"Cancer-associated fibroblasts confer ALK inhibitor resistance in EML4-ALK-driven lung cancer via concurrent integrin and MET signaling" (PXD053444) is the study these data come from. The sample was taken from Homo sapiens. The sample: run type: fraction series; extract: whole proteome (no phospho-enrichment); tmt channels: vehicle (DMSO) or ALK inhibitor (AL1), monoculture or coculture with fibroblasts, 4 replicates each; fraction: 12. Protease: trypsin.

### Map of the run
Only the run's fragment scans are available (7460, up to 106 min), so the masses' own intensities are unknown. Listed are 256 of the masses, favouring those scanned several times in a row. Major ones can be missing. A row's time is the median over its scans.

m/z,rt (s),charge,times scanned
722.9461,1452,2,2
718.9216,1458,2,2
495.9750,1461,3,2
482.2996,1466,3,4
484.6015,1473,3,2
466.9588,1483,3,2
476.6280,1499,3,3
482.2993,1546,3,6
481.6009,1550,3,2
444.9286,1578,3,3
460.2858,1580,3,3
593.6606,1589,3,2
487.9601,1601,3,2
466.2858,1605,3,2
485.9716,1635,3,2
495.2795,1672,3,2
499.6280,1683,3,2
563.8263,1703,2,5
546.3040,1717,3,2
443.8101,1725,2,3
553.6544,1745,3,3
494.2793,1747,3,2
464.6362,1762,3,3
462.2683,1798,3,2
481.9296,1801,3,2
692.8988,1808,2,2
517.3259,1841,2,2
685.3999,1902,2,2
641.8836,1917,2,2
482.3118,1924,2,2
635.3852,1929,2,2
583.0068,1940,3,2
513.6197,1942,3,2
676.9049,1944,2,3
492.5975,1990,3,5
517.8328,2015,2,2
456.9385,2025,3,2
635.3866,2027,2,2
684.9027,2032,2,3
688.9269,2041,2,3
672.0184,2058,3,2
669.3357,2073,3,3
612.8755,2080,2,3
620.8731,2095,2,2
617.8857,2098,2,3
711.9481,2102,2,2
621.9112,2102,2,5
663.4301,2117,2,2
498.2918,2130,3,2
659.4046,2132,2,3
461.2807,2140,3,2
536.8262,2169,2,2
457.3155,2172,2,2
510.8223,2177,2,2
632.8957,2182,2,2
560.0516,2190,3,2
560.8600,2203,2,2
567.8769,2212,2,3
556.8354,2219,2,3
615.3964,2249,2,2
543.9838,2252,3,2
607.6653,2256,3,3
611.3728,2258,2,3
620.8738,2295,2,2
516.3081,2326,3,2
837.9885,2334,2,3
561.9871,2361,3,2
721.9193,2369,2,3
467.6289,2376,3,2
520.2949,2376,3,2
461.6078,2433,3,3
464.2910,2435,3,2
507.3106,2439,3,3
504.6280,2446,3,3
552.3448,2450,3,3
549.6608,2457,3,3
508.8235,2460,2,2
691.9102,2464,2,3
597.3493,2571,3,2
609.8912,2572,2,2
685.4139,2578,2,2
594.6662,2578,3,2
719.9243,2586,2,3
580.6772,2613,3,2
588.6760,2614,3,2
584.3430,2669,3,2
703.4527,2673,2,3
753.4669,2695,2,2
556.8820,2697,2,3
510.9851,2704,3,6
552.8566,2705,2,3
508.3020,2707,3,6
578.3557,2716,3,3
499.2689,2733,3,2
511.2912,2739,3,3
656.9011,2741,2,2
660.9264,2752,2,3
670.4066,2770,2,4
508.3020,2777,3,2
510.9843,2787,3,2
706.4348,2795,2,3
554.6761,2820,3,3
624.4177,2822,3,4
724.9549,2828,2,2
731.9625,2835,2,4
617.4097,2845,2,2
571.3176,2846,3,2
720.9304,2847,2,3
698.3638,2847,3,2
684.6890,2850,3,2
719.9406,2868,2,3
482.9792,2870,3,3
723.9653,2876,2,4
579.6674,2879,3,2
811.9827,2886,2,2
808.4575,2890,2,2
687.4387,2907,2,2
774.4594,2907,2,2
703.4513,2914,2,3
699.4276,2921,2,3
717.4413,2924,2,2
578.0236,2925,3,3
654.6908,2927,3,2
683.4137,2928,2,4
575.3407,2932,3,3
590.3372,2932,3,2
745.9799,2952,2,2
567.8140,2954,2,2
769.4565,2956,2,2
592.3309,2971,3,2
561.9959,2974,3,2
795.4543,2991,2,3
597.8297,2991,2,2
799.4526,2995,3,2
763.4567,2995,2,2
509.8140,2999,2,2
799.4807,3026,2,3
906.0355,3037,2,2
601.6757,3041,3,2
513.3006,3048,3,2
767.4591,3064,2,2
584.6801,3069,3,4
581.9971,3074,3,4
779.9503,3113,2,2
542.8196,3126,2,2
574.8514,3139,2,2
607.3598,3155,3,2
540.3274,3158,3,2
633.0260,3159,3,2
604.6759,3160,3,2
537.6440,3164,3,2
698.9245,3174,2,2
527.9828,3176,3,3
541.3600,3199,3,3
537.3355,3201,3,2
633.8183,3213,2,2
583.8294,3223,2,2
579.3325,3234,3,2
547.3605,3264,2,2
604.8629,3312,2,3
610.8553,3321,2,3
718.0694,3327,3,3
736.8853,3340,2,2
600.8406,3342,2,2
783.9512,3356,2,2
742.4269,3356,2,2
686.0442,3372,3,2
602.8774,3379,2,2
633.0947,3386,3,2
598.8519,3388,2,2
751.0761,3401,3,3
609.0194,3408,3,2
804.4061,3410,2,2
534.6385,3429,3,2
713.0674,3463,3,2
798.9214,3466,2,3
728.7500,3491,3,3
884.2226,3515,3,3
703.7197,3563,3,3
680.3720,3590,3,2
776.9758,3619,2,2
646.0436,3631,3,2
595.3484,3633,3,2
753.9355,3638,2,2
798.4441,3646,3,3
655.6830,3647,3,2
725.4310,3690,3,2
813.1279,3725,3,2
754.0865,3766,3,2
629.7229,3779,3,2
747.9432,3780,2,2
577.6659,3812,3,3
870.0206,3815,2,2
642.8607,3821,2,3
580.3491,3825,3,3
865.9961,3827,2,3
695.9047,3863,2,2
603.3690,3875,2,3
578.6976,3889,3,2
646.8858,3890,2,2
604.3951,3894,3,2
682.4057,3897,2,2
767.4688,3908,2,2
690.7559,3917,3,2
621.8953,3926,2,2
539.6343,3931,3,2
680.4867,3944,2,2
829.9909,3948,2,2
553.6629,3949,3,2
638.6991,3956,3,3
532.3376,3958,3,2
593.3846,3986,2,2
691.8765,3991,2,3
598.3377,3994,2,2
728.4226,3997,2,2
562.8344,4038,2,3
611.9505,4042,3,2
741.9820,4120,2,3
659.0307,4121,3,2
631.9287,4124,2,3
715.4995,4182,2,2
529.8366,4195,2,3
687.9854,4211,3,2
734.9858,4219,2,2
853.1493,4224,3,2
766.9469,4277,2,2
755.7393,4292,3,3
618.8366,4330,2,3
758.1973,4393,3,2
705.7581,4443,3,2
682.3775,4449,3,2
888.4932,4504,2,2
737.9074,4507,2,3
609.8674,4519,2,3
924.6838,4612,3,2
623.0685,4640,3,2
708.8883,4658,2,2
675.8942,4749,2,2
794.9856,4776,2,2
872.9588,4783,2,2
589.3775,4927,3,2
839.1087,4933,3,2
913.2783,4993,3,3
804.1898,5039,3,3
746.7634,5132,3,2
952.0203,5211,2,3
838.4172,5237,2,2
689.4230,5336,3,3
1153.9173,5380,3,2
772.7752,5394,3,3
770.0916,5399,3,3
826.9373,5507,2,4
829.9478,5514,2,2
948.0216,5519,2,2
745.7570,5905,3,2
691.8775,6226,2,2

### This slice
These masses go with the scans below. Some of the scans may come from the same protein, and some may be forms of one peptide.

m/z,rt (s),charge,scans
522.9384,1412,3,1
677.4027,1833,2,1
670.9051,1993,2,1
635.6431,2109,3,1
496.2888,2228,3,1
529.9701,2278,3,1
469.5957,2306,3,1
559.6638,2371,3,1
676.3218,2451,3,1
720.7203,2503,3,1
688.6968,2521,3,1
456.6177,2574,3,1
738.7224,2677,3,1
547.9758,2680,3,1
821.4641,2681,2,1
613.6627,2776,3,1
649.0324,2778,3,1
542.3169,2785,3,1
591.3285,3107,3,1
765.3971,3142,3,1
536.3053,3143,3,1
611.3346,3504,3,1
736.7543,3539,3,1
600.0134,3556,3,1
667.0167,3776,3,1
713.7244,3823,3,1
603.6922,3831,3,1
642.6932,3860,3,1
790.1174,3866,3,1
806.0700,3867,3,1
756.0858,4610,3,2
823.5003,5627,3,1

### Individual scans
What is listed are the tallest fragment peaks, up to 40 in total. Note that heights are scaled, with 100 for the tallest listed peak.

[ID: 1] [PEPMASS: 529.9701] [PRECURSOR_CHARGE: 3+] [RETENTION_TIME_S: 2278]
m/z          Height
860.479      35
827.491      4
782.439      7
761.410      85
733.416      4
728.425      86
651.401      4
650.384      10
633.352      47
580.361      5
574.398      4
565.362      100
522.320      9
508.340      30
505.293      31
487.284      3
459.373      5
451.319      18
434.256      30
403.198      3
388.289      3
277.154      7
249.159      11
Peptide call: (tmtpro)-EAQQVYGGK(tmtpro)
Certainty: 99%
Alternative assignments: nothing close
Peak assignments:
434.26,b(1)
451.32,y(1)
487.28,b(2)-H2O
505.29,b(2)
508.34,y(2)
565.36,y(3)
633.35,b(3)
728.43,y(4)
733.42,a(4)
761.41,b(4)
827.49,y(5)
860.48,b(5)

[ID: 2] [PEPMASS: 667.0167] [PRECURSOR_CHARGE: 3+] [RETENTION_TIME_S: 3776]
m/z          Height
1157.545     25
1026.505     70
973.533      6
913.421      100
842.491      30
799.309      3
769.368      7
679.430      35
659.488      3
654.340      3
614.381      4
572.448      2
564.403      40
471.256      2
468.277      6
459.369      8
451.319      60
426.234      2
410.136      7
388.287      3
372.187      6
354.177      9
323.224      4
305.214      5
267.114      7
Peptide call: (tmtpro)-YGEDSGLMYDLK(tmtpro)
Certainty: 99%
Alternative assignments: nothing close
Peak assignments:
305.21,intact tag
410.14,int. MYD
451.32,y(1)
468.28,b(1)
564.40,y(2)
654.34,b(3)
679.43,y(3)
769.37,b(4)
842.49,y(4)
913.42,b(6)
973.53,y(5)
1026.51,b(7)
1157.55,b(8)

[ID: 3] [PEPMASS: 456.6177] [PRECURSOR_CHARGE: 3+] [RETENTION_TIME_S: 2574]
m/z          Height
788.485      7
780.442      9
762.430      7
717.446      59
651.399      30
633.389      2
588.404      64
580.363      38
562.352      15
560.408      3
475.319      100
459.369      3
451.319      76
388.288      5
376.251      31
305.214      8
Peptide call: (tmtpro)-AVIEAEK(tmtpro)
Certainty: 99%
Alternative assignments: nothing close
Peak assignments:
305.21,intact tag
376.25,b(1)
451.32,y(1)
475.32,b(2)
560.41,a(3)
562.35,y(2)-H2O
580.36,y(2)
588.40,b(3)
633.39,y(3)-H2O
651.40,y(3)
717.45,b(4)
762.43,y(4)-H2O
780.44,y(4)
788.49,b(5)

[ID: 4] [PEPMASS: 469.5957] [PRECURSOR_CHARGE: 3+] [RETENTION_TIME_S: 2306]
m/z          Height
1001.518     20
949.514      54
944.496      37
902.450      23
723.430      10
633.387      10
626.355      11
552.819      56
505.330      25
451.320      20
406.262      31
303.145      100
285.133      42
Peptide call: (tmtpro)-TVQSRLDFH
Certainty: 99%
Alternative assignments: nothing close
Peak assignments:
285.13,y(2)-H2O
303.15,y(2)
406.26,b(1)
505.33,b(2)
552.82,b(7)^2+
626.36,b(8)^2+
633.39,b(3)
902.45,y(7)
1001.52,y(8)

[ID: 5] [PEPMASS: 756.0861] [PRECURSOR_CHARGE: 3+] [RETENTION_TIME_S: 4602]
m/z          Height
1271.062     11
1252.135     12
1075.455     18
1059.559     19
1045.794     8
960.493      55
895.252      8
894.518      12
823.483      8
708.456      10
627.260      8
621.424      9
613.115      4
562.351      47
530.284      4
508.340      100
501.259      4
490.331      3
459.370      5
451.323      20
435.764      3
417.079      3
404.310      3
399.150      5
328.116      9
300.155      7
Peptide call: (tmtpro)-GTVPDDAVEALADSLGK(tmtpro)
Certainty: 99%
Alternative assignments: nothing close
Peak assignments:
300.16,int. AVE
328.12,int. PDD
399.15,int. PDDA
451.32,y(1)
490.33,y(2)-H2O
508.34,y(2)
562.35,b(3)
621.42,y(3)
627.26,int. PDDAVE
708.46,y(4)
823.48,y(5)
894.52,y(6)
960.49,b(7)
1059.56,b(8)

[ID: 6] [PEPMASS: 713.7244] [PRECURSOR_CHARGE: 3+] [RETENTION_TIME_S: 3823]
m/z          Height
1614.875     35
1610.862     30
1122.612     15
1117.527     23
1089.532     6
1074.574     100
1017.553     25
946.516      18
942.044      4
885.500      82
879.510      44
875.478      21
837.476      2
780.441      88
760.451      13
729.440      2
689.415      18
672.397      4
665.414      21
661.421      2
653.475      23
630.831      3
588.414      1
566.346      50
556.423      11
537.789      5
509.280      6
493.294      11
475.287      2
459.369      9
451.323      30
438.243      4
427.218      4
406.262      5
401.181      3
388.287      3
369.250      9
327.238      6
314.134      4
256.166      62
Peptide call: (tmtpro)-TSPVADAAGWVDVDK(tmtpro)
Certainty: 99%
Alternative assignments: nothing close
Peak assignments:
401.18,int. WVD
406.26,b(1)
451.32,y(1)
475.29,b(2)-H2O
493.29,b(2)
566.35,y(2)
661.42,a(4)
665.41,y(3)
689.42,b(4)
760.45,b(5)
780.44,y(4)
875.48,b(6)
879.51,y(5)
946.52,b(7)
1017.55,b(8)
1074.57,b(9)
1122.61,y(7)

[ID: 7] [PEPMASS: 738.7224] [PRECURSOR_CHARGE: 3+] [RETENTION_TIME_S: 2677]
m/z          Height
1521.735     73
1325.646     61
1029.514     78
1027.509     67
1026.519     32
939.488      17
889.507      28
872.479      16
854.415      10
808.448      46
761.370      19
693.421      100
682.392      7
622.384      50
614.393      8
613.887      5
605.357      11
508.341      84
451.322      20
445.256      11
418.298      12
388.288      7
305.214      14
Peptide call: (tmtpro)-LGREEPAMSMDANGK(tmtpro)
Certainty: 99%
Alternative assignments: nothing close
Peak assignments:
305.21,intact tag
418.30,b(1)
445.26,b(5)^2+
451.32,y(1)
508.34,y(2)
605.36,y(3)-NH3
614.39,b(3)-NH3
622.38,y(3)
693.42,y(4)
761.37,b(11)^2+
808.45,y(5)
872.48,b(5)-NH3
889.51,b(5)
939.49,y(6)
1026.52,y(7)
1325.65,y(10)
1521.74,b(11)

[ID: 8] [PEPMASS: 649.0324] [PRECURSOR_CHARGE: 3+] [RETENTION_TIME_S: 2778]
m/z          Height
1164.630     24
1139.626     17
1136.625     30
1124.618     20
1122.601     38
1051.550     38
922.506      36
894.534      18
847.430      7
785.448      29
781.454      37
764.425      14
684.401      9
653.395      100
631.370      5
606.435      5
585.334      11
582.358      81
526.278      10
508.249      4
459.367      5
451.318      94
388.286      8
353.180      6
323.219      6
Peptide call: SEVLRVTHELQAMK(tmtpro)
Certainty: 99%
Alternative assignments: nothing close
Peak assignments:
451.32,y(1)
508.25,int. HELQ
526.28,b(9)^2+
582.36,y(2)
585.33,b(5)
653.40,y(3)
684.40,b(6)
764.43,y(4)-NH3
781.45,y(4)
785.45,b(7)
894.53,y(5)
922.51,b(8)
1051.55,b(9)
1164.63,b(10)

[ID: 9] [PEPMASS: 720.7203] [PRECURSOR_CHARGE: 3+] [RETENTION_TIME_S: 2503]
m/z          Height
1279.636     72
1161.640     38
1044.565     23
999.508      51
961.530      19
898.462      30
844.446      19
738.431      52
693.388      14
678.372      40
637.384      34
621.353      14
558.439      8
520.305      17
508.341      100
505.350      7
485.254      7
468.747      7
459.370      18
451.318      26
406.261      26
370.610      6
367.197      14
Peptide call: (tmtpro)-SQTGPSVTVTC(cam)TEGK(tmtpro)
Certainty: 99%
Alternative assignments: nothing close
Peak assignments:
451.32,y(1)
508.34,y(2)
520.31,b(2)
621.35,b(3)
637.38,y(3)
678.37,b(4)
738.43,y(4)
844.45,b(6)-H2O
898.46,y(5)
961.53,b(7)
999.51,y(6)
1044.57,b(8)-H2O
1161.64,b(9)

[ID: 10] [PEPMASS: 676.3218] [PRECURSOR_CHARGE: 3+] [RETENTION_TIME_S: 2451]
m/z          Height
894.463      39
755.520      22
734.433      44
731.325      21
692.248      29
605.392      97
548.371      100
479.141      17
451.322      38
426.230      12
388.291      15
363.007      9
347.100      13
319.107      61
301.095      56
Peptide call: C(cam)SAC(cam)NVWRVC(cam)EGPK(tmtpro)
Certainty: 99%
Alternative assignments: nothing close
Peak assignments:
301.10,b(3)-H2O
319.11,b(3)
347.10,int. C(cam)EG
451.32,y(1)
479.14,b(4)
548.37,y(2)
605.39,y(3)
692.25,b(6)
734.43,y(4)
894.46,y(5)

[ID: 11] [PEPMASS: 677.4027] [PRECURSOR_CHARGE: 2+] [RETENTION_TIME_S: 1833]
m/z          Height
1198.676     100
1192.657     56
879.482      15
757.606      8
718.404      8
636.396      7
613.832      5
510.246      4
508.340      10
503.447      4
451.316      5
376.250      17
Peptide call: (tmtpro)-AVNEQGK(tmtpro)
Certainty: 99%
Alternative assignments: nothing close
Peak assignments:
376.25,b(1)
451.32,y(1)
508.34,y(2)
636.40,y(3)
718.40,b(4)
879.48,y(5)

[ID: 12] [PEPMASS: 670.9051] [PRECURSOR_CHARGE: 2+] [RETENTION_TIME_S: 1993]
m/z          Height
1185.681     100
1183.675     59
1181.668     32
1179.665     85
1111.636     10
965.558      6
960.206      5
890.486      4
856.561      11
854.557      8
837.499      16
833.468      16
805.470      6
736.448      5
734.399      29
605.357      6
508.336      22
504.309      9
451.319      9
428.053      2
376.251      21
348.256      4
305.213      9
Peptide call: (tmtpro)-AQTEVGK(tmtpro)
Certainty: 99%
Alternative assignments: nothing close
Peak assignments:
305.21,intact tag
348.26,a(1)
376.25,b(1)
451.32,y(1)
504.31,b(2)
508.34,y(2)
605.36,b(3)
734.40,b(4)
736.45,y(4)
805.47,a(5)
833.47,b(5)
837.50,y(5)
890.49,b(6)
965.56,y(6)

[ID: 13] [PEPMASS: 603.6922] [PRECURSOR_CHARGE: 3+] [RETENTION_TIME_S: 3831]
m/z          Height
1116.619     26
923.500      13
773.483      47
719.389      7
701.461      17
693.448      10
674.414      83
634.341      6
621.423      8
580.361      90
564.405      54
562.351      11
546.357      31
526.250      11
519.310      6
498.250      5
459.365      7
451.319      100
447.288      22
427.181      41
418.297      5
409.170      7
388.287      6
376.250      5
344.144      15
Peptide call: (tmtpro)-AAVQVLDDIEK(tmtpro)
Certainty: 99%
Alternative assignments: nothing close
Peak assignments:
344.14,int. LDD
376.25,b(1)
447.29,b(2)
451.32,y(1)
546.36,b(3)
562.35,y(2)-H2O
580.36,y(2)
674.41,b(4)
693.45,y(3)
773.48,b(5)
923.50,y(5)
1116.62,b(8)

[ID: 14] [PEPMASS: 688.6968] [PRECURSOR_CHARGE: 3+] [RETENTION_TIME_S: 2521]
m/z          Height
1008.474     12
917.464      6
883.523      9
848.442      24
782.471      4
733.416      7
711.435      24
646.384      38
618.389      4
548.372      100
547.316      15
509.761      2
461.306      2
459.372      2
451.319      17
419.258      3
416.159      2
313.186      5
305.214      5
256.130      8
Peptide call: (tmtpro)-NAGVSDC(cam)TATAYPK(tmtpro) isolated at M+1
Certainty: 99%
Alternative assignments: nothing close
Peak assignments:
305.21,intact tag
419.26,b(1)
451.32,y(1)
547.32,b(3)
548.37,y(2)
618.39,a(4)
646.38,b(4)
711.44,y(3)
733.42,b(5)
782.47,y(4)
848.44,b(6)
883.52,y(5)
1008.47,b(7)

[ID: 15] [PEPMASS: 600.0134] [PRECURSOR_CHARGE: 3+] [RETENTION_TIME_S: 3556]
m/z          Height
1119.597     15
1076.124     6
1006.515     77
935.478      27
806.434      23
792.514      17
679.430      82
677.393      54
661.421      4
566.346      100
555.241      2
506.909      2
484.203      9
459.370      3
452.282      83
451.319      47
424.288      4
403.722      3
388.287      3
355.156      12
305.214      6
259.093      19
Peptide call: (tmtpro)-FPQEEAIIDK(tmtpro)
Certainty: 99%
Alternative assignments: nothing close
Peak assignments:
259.09,int. EE
305.21,intact tag
424.29,a(1)
451.32,y(1)
452.28,b(1)
484.20,int. PQEE
555.24,int. PQEEA
566.35,y(2)
661.42,y(3)-H2O
677.39,b(3)
679.43,y(3)
792.51,y(4)
806.43,b(4)
935.48,b(5)
1006.52,b(6)
1119.60,b(7)

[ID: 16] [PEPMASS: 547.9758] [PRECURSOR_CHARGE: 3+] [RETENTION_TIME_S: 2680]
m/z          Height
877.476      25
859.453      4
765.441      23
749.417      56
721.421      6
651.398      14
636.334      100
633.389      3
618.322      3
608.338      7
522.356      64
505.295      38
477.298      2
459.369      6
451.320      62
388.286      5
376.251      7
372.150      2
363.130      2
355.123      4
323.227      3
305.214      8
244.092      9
Peptide call: (tmtpro)-AEMLQNEAK(tmtpro)
Certainty: 99%
Alternative assignments: nothing close
Peak assignments:
244.09,int. NE
305.21,intact tag
372.15,int. QNE
376.25,b(1)
451.32,y(1)
477.30,a(2)
505.30,b(2)
522.36,y(2)
608.34,a(3)
618.32,b(3)-H2O
633.39,y(3)-H2O
636.33,b(3)
651.40,y(3)
721.42,a(4)
749.42,b(4)
765.44,y(4)
877.48,b(5)

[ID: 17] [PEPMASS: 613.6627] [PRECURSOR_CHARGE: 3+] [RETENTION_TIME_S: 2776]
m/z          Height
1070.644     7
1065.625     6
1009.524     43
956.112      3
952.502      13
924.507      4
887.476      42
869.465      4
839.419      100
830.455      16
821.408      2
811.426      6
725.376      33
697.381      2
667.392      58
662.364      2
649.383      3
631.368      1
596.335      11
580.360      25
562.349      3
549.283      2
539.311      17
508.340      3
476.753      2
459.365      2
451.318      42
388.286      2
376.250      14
Peptide call: (tmtpro)-AYGENIGYSEK(tmtpro)
Certainty: 99%
Alternative assignments: nothing close
Peak assignments:
376.25,b(1)
451.32,y(1)
539.31,b(2)
562.35,y(2)-H2O
580.36,y(2)
596.34,b(3)
649.38,y(3)-H2O
667.39,y(3)
697.38,a(4)
725.38,b(4)
811.43,a(5)
821.41,b(5)-H2O
830.46,y(4)
839.42,b(5)
869.47,y(5)-H2O
887.48,y(5)
924.51,a(6)
952.50,b(6)
1009.52,b(7)

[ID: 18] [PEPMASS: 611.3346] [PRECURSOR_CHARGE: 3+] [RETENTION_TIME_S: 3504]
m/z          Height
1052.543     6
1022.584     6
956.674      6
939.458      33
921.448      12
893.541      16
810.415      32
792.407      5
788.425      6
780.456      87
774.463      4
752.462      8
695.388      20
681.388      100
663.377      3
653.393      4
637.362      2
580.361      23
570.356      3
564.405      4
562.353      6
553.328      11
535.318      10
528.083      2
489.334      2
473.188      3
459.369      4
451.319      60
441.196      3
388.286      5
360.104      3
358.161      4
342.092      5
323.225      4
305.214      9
Peptide call: (tmtpro)-FTQVLEDDEK(tmtpro)
Certainty: 99%
Alternative assignments: nothing close
Peak assignments:
305.21,intact tag
342.09,int. EDD-H2O
358.16,int. LED
360.10,int. EDD
451.32,y(1)
473.19,int. LEDD
535.32,b(2)-H2O
553.33,b(2)
562.35,y(2)-H2O
580.36,y(2)
653.39,a(3)
663.38,b(3)-H2O
681.39,b(3)
695.39,y(3)
752.46,a(4)
780.46,b(4)
792.41,y(4)-H2O
810.42,y(4)
893.54,b(5)
921.45,y(5)-H2O
939.46,y(5)
1022.58,b(6)
1052.54,y(6)

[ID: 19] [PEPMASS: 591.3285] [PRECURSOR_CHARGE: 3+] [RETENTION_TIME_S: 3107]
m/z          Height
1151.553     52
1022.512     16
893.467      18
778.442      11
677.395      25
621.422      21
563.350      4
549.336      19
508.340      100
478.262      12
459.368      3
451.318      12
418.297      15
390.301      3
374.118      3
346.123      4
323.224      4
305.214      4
Peptide call: (tmtpro)-IMQTDEEIGK(tmtpro)
Certainty: 99%
Alternative assignments: nothing close
Peak assignments:
305.21,intact tag
346.12,int. TDE
374.12,int. DEE
390.30,a(1)
418.30,b(1)
451.32,y(1)
508.34,y(2)
549.34,b(2)
621.42,y(3)
677.40,b(3)
778.44,b(4)
893.47,b(5)
1022.51,b(6)
1151.55,b(7)

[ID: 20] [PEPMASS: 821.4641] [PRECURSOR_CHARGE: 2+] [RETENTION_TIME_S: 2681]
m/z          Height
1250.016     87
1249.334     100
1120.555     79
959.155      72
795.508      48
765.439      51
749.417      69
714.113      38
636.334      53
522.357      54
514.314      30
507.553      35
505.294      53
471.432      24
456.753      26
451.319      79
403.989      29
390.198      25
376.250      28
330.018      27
The same neutral mass as scan 16, at another charge and at about the same time. The peaks in common include that scan's b(1), b(2), b(3), b(4), y(1), y(2) and y(4).
Peptide call: (tmtpro)-AEMLQNEAK(tmtpro)
Certainty: 90%
Alternative assignments: nothing close
Peak assignments:
376.25,b(1)
451.32,y(1)
505.29,b(2)
522.36,y(2)
636.33,b(3)
749.42,b(4)
765.44,y(4)
1120.56,b(7)

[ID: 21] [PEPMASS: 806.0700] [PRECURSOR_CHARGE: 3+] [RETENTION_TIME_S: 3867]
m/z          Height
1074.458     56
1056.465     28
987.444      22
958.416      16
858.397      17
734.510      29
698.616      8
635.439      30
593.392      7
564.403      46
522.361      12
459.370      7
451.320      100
Peptide call: (tmtpro)-SMDGYESYGEC(cam)VVALK(tmtpro)
Certainty: 90%
Alternative assignments: nothing close
Peak assignments:
451.32,y(1)
564.40,y(2)
635.44,y(3)
734.51,y(4)
858.40,b(5)
987.44,b(6)
1056.47,b(7)-H2O

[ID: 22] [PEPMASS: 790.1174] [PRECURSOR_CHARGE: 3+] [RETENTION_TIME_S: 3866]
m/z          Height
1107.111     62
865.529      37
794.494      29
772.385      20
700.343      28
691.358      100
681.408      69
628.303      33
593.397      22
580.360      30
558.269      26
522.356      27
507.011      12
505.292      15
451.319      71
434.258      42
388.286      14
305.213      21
Peptide call: (tmtpro)-EAADTERLALQALTEK(tmtpro) isolated at M+1
Certainty: 98%
Alternative assignments: nothing close
Peak assignments:
305.21,intact tag
434.26,b(1)
451.32,y(1)
505.29,b(2)
580.36,y(2)
681.41,y(3)
691.36,b(4)
794.49,y(4)
865.53,y(5)

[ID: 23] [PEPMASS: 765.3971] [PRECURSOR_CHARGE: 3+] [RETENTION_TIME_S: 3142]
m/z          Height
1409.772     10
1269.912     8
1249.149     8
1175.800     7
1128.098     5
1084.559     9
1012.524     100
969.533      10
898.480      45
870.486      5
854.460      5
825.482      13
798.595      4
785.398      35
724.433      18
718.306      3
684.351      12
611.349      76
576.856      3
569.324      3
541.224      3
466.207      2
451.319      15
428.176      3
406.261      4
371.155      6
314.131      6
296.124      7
Peptide call: (tmtpro)-TYDTINPTDGSTIC(cam)K(tmtpro)
Certainty: 99%
Alternative assignments: nothing close
Peak assignments:
371.16,int. PTDG
406.26,b(1)
428.18,int. NPTD
451.32,y(1)
569.32,b(2)
611.35,y(2)
684.35,b(3)
724.43,y(3)
785.40,b(4)
825.48,y(4)
870.49,a(5)
898.48,b(5)
969.53,y(6)
1012.52,b(6)
1084.56,y(7)

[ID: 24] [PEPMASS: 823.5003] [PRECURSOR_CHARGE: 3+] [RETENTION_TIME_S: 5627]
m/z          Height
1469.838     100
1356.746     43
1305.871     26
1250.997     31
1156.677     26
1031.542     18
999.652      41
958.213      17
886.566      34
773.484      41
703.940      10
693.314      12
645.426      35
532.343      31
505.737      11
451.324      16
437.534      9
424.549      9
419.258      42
Peptide call: (tmtpro)-NIIQLIINAYNSIRSK(tmtpro)
Certainty: 99%
Alternative assignments: nothing close
Peak assignments:
419.26,b(1)
451.32,y(1)
532.34,b(2)
645.43,b(3)
773.48,b(4)
886.57,b(5)
999.65,b(6)
1356.75,y(9)
1469.84,y(10)

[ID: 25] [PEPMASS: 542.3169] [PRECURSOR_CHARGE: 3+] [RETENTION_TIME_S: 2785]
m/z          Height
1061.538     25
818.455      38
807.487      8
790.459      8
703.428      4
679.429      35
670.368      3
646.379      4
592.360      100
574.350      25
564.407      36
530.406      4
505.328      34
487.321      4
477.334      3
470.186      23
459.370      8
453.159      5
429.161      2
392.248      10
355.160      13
Peptide call: (tmtpro)-SLSPEQDIK(tmtpro)
Certainty: 99%
Alternative assignments: nothing close
Peak assignments:
355.16,int. PEQ
392.25,b(1)
470.19,int. PEQD
477.33,a(2)
487.32,b(2)-H2O
505.33,b(2)
564.41,y(2)
574.35,b(3)-H2O
592.36,b(3)
679.43,y(3)
790.46,y(4)-NH3
807.49,y(4)
818.46,b(5)
1061.54,b(7)

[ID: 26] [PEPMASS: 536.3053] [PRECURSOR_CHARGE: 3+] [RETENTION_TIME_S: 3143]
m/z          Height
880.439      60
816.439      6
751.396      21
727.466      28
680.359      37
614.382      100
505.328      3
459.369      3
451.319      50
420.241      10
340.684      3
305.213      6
Peptide call: (tmtpro)-DIM(ox)AEIYK(tmtpro)
Certainty: 99%
Alternative assignments: nothing close
Peak assignments:
305.21,intact tag
420.24,b(1)
451.32,y(1)
505.33,a(2)
614.38,y(2)
680.36,b(3)
727.47,y(3)
751.40,b(4)
816.44,b(5)-CH4SO
880.44,b(5)

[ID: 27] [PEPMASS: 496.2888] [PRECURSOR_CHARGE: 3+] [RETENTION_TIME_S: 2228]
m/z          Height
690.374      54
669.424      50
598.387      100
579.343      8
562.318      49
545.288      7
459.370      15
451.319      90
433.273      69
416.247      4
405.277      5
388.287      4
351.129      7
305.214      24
Peptide call: (tmtpro)-QEQQAFK(tmtpro)
Certainty: 99%
Alternative assignments: nothing close
Peak assignments:
305.21,intact tag
405.28,a(1)
433.27,b(1)
451.32,y(1)
545.29,b(2)-NH3
562.32,b(2)
598.39,y(2)
669.42,y(3)
690.37,b(3)

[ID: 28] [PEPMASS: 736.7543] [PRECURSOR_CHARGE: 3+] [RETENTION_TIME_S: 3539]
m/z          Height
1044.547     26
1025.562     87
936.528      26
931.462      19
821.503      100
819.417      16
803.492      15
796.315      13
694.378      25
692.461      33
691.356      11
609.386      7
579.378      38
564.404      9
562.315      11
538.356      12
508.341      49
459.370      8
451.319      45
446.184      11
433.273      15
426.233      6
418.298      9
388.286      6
Peptide call: (tmtpro)-QEEQARLLDELAGK(tmtpro)
Certainty: 99%
Alternative assignments: nothing close
Peak assignments:
433.27,b(1)
451.32,y(1)
508.34,y(2)
562.32,b(2)
579.38,y(3)
691.36,b(3)
692.46,y(4)
694.38,b(9)^2+
803.49,y(5)-H2O
819.42,b(4)
821.50,y(5)
936.53,y(6)

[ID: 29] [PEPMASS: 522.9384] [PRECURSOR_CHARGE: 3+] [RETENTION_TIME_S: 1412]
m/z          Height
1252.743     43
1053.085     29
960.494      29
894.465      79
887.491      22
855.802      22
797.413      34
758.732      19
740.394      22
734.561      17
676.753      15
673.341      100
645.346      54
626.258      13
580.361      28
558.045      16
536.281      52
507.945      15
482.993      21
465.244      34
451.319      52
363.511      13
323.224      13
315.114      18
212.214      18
Peptide call: (tmtpro)-C(cam)AHPGC(cam)EK(tmtpro)
Certainty: 99%
Alternative assignments: nothing close
Peak assignments:
315.11,int. PGC(cam)
451.32,y(1)
465.24,b(1)
536.28,b(2)
580.36,y(2)
645.35,a(3)
673.34,b(3)
740.39,y(3)
797.41,y(4)
894.47,y(5)

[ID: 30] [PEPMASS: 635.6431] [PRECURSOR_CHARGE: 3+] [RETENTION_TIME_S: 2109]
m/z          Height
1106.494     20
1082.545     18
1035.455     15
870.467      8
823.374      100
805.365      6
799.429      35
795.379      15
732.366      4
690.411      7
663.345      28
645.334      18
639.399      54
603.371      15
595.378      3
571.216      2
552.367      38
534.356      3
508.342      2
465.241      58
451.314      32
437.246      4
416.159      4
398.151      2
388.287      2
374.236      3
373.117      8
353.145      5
Peptide call: (tmtpro)-C(cam)PTC(cam)PDAC(cam)STK(tmtpro)
Certainty: 99%
Alternative assignments: nothing close
Peak assignments:
373.12,int. C(cam)PD
437.25,a(1)
465.24,b(1)
534.36,y(2)-H2O
552.37,y(2)
571.22,int. PTC(cam)PD
639.40,y(3)
645.33,b(3)-H2O
663.35,b(3)
795.38,a(4)
799.43,y(4)
805.37,b(4)-H2O
823.37,b(4)
870.47,y(5)
1035.46,b(6)
1082.55,y(7)
1106.49,b(7)

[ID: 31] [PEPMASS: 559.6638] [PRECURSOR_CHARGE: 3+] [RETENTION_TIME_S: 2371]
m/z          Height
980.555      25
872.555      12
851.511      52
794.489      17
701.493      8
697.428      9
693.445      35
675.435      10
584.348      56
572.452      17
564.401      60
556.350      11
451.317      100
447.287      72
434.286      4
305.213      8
Peptide call: (tmtpro)-AAHLEGTELK(tmtpro)
Certainty: 99%
Alternative assignments: nothing close
Peak assignments:
305.21,intact tag
447.29,b(2)
451.32,y(1)
556.35,a(3)
564.40,y(2)
584.35,b(3)
675.44,y(3)-H2O
693.45,y(3)
697.43,b(4)
794.49,y(4)
851.51,y(5)
980.56,y(6)

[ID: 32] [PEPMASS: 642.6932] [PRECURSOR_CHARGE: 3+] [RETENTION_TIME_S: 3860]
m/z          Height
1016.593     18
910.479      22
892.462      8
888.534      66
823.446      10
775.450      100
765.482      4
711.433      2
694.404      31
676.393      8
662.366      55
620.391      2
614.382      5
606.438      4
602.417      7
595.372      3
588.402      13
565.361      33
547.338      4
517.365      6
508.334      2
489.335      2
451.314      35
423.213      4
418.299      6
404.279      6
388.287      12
Peptide call: (tmtpro)-IEDLLQSEENK(tmtpro)
Certainty: 99%
Alternative assignments: nothing close
Peak assignments:
418.30,b(1)
451.31,y(1)
547.34,b(2)
565.36,y(2)
662.37,b(3)
676.39,y(3)-H2O
694.40,y(3)
775.45,b(4)
823.45,y(4)
888.53,b(5)
892.46,y(5)-H2O
910.48,y(5)
1016.59,b(6)

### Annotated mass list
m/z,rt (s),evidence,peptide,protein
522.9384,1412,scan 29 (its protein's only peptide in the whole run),(tmtpro)-C(cam)AHPGC(cam)EK(tmtpro),ZNF384 (rests on one peptide)
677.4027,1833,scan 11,(tmtpro)-AVNEQGK(tmtpro),PTGES2
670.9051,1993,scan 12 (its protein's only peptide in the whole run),(tmtpro)-AQTEVGK(tmtpro),WFS1 (rests on one peptide)
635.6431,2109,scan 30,(tmtpro)-C(cam)PTC(cam)PDAC(cam)STK(tmtpro),ITGB5
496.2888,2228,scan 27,(tmtpro)-QEQQAFK(tmtpro),CKAP4
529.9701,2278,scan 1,(tmtpro)-EAQQVYGGK(tmtpro),PTGES2
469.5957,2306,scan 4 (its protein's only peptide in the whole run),(tmtpro)-TVQSRLDFH,TOR1B (rests on one peptide)
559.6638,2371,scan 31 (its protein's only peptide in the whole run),(tmtpro)-AAHLEGTELK(tmtpro),CEMIP (rests on one peptide)
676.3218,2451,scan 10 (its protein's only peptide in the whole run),C(cam)SAC(cam)NVWRVC(cam)EGPK(tmtpro),CSDE1 (rests on one peptide)
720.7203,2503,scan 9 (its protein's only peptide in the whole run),(tmtpro)-SQTGPSVTVTC(cam)TEGK(tmtpro),PAPPA (rests on one peptide)
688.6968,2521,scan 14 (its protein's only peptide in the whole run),(tmtpro)-NAGVSDC(cam)TATAYPK(tmtpro) isolated at M+1,CEMIP (rests on one peptide)
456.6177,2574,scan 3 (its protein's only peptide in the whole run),(tmtpro)-AVIEAEK(tmtpro),ERLIN1 (rests on one peptide)
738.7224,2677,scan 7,(tmtpro)-LGREEPAMSMDANGK(tmtpro),COPB2
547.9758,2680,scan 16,(tmtpro)-AEMLQNEAK(tmtpro),LAMB1
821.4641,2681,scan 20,(tmtpro)-AEMLQNEAK(tmtpro),LAMB1
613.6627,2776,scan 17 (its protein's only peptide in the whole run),(tmtpro)-AYGENIGYSEK(tmtpro),ATP1B1 (rests on one peptide)
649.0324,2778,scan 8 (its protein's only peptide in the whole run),SEVLRVTHELQAMK(tmtpro),PSMC3 (rests on one peptide)
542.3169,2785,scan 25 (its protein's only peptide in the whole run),(tmtpro)-SLSPEQDIK(tmtpro),ACOT9 (rests on one peptide)
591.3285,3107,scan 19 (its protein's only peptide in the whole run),(tmtpro)-IMQTDEEIGK(tmtpro),DRAP1 (rests on one peptide)
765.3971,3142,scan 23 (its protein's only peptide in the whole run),(tmtpro)-TYDTINPTDGSTIC(cam)K(tmtpro),ALDH1L2 (rests on one peptide)
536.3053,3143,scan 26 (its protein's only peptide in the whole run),(tmtpro)-DIM(ox)AEIYK(tmtpro),CTSB (rests on one peptide)
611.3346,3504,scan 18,(tmtpro)-FTQVLEDDEK(tmtpro),PDS5B
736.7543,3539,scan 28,(tmtpro)-QEEQARLLDELAGK(tmtpro),LAMB1
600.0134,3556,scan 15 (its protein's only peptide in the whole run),(tmtpro)-FPQEEAIIDK(tmtpro),RETSAT (rests on one peptide)
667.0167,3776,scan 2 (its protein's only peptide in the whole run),(tmtpro)-YGEDSGLMYDLK(tmtpro),HARS2 (rests on one peptide)
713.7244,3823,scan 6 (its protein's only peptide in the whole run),(tmtpro)-TSPVADAAGWVDVDK(tmtpro),SQOR (rests on one peptide)
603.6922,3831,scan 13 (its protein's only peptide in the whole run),(tmtpro)-AAVQVLDDIEK(tmtpro),MMUT (rests on one peptide)
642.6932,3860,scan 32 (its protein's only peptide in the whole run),(tmtpro)-IEDLLQSEENK(tmtpro),PARN (rests on one peptide)
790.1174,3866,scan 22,(tmtpro)-EAADTERLALQALTEK(tmtpro) isolated at M+1,CKAP4
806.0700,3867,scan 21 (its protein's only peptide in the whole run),(tmtpro)-SMDGYESYGEC(cam)VVALK(tmtpro),INPPL1 (rests on one peptide)
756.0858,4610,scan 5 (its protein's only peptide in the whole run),(tmtpro)-GTVPDDAVEALADSLGK(tmtpro),CAST (rests on one peptide)
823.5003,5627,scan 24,(tmtpro)-NIIQLIINAYNSIRSK(tmtpro),ITGB5

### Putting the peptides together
- Scans 1 and 11: 2 peptides of Prostaglandin E synthase 2 (PTGES2, Q9H7Z7). These scans cover residues 194-200 and 217-225 of its 377 residues.
- Scans 14 and 31: 2 peptides of Cell migration-inducing and hyaluronan-binding protein (CEMIP, Q8WUJ3). These scans cover residues 536-545 and 1171-1184 of its 1361 residues.
- Scans 16, 20 and 28: 2 peptides of Laminin subunit beta-1 (LAMB1, P07942). These scans cover residues 1371-1384 and 1719-1727 of its 1786 residues.
- Scans 22 and 27: 2 peptides of Cytoskeleton-associated protein 4 (CKAP4, Q07065). These scans cover residues 333-355 of its 602 residues.
- Scans 24 and 30: 2 peptides of Integrin beta-5 (ITGB5, P18084). These scans cover residues 366-381 and 628-638 of its 799 residues.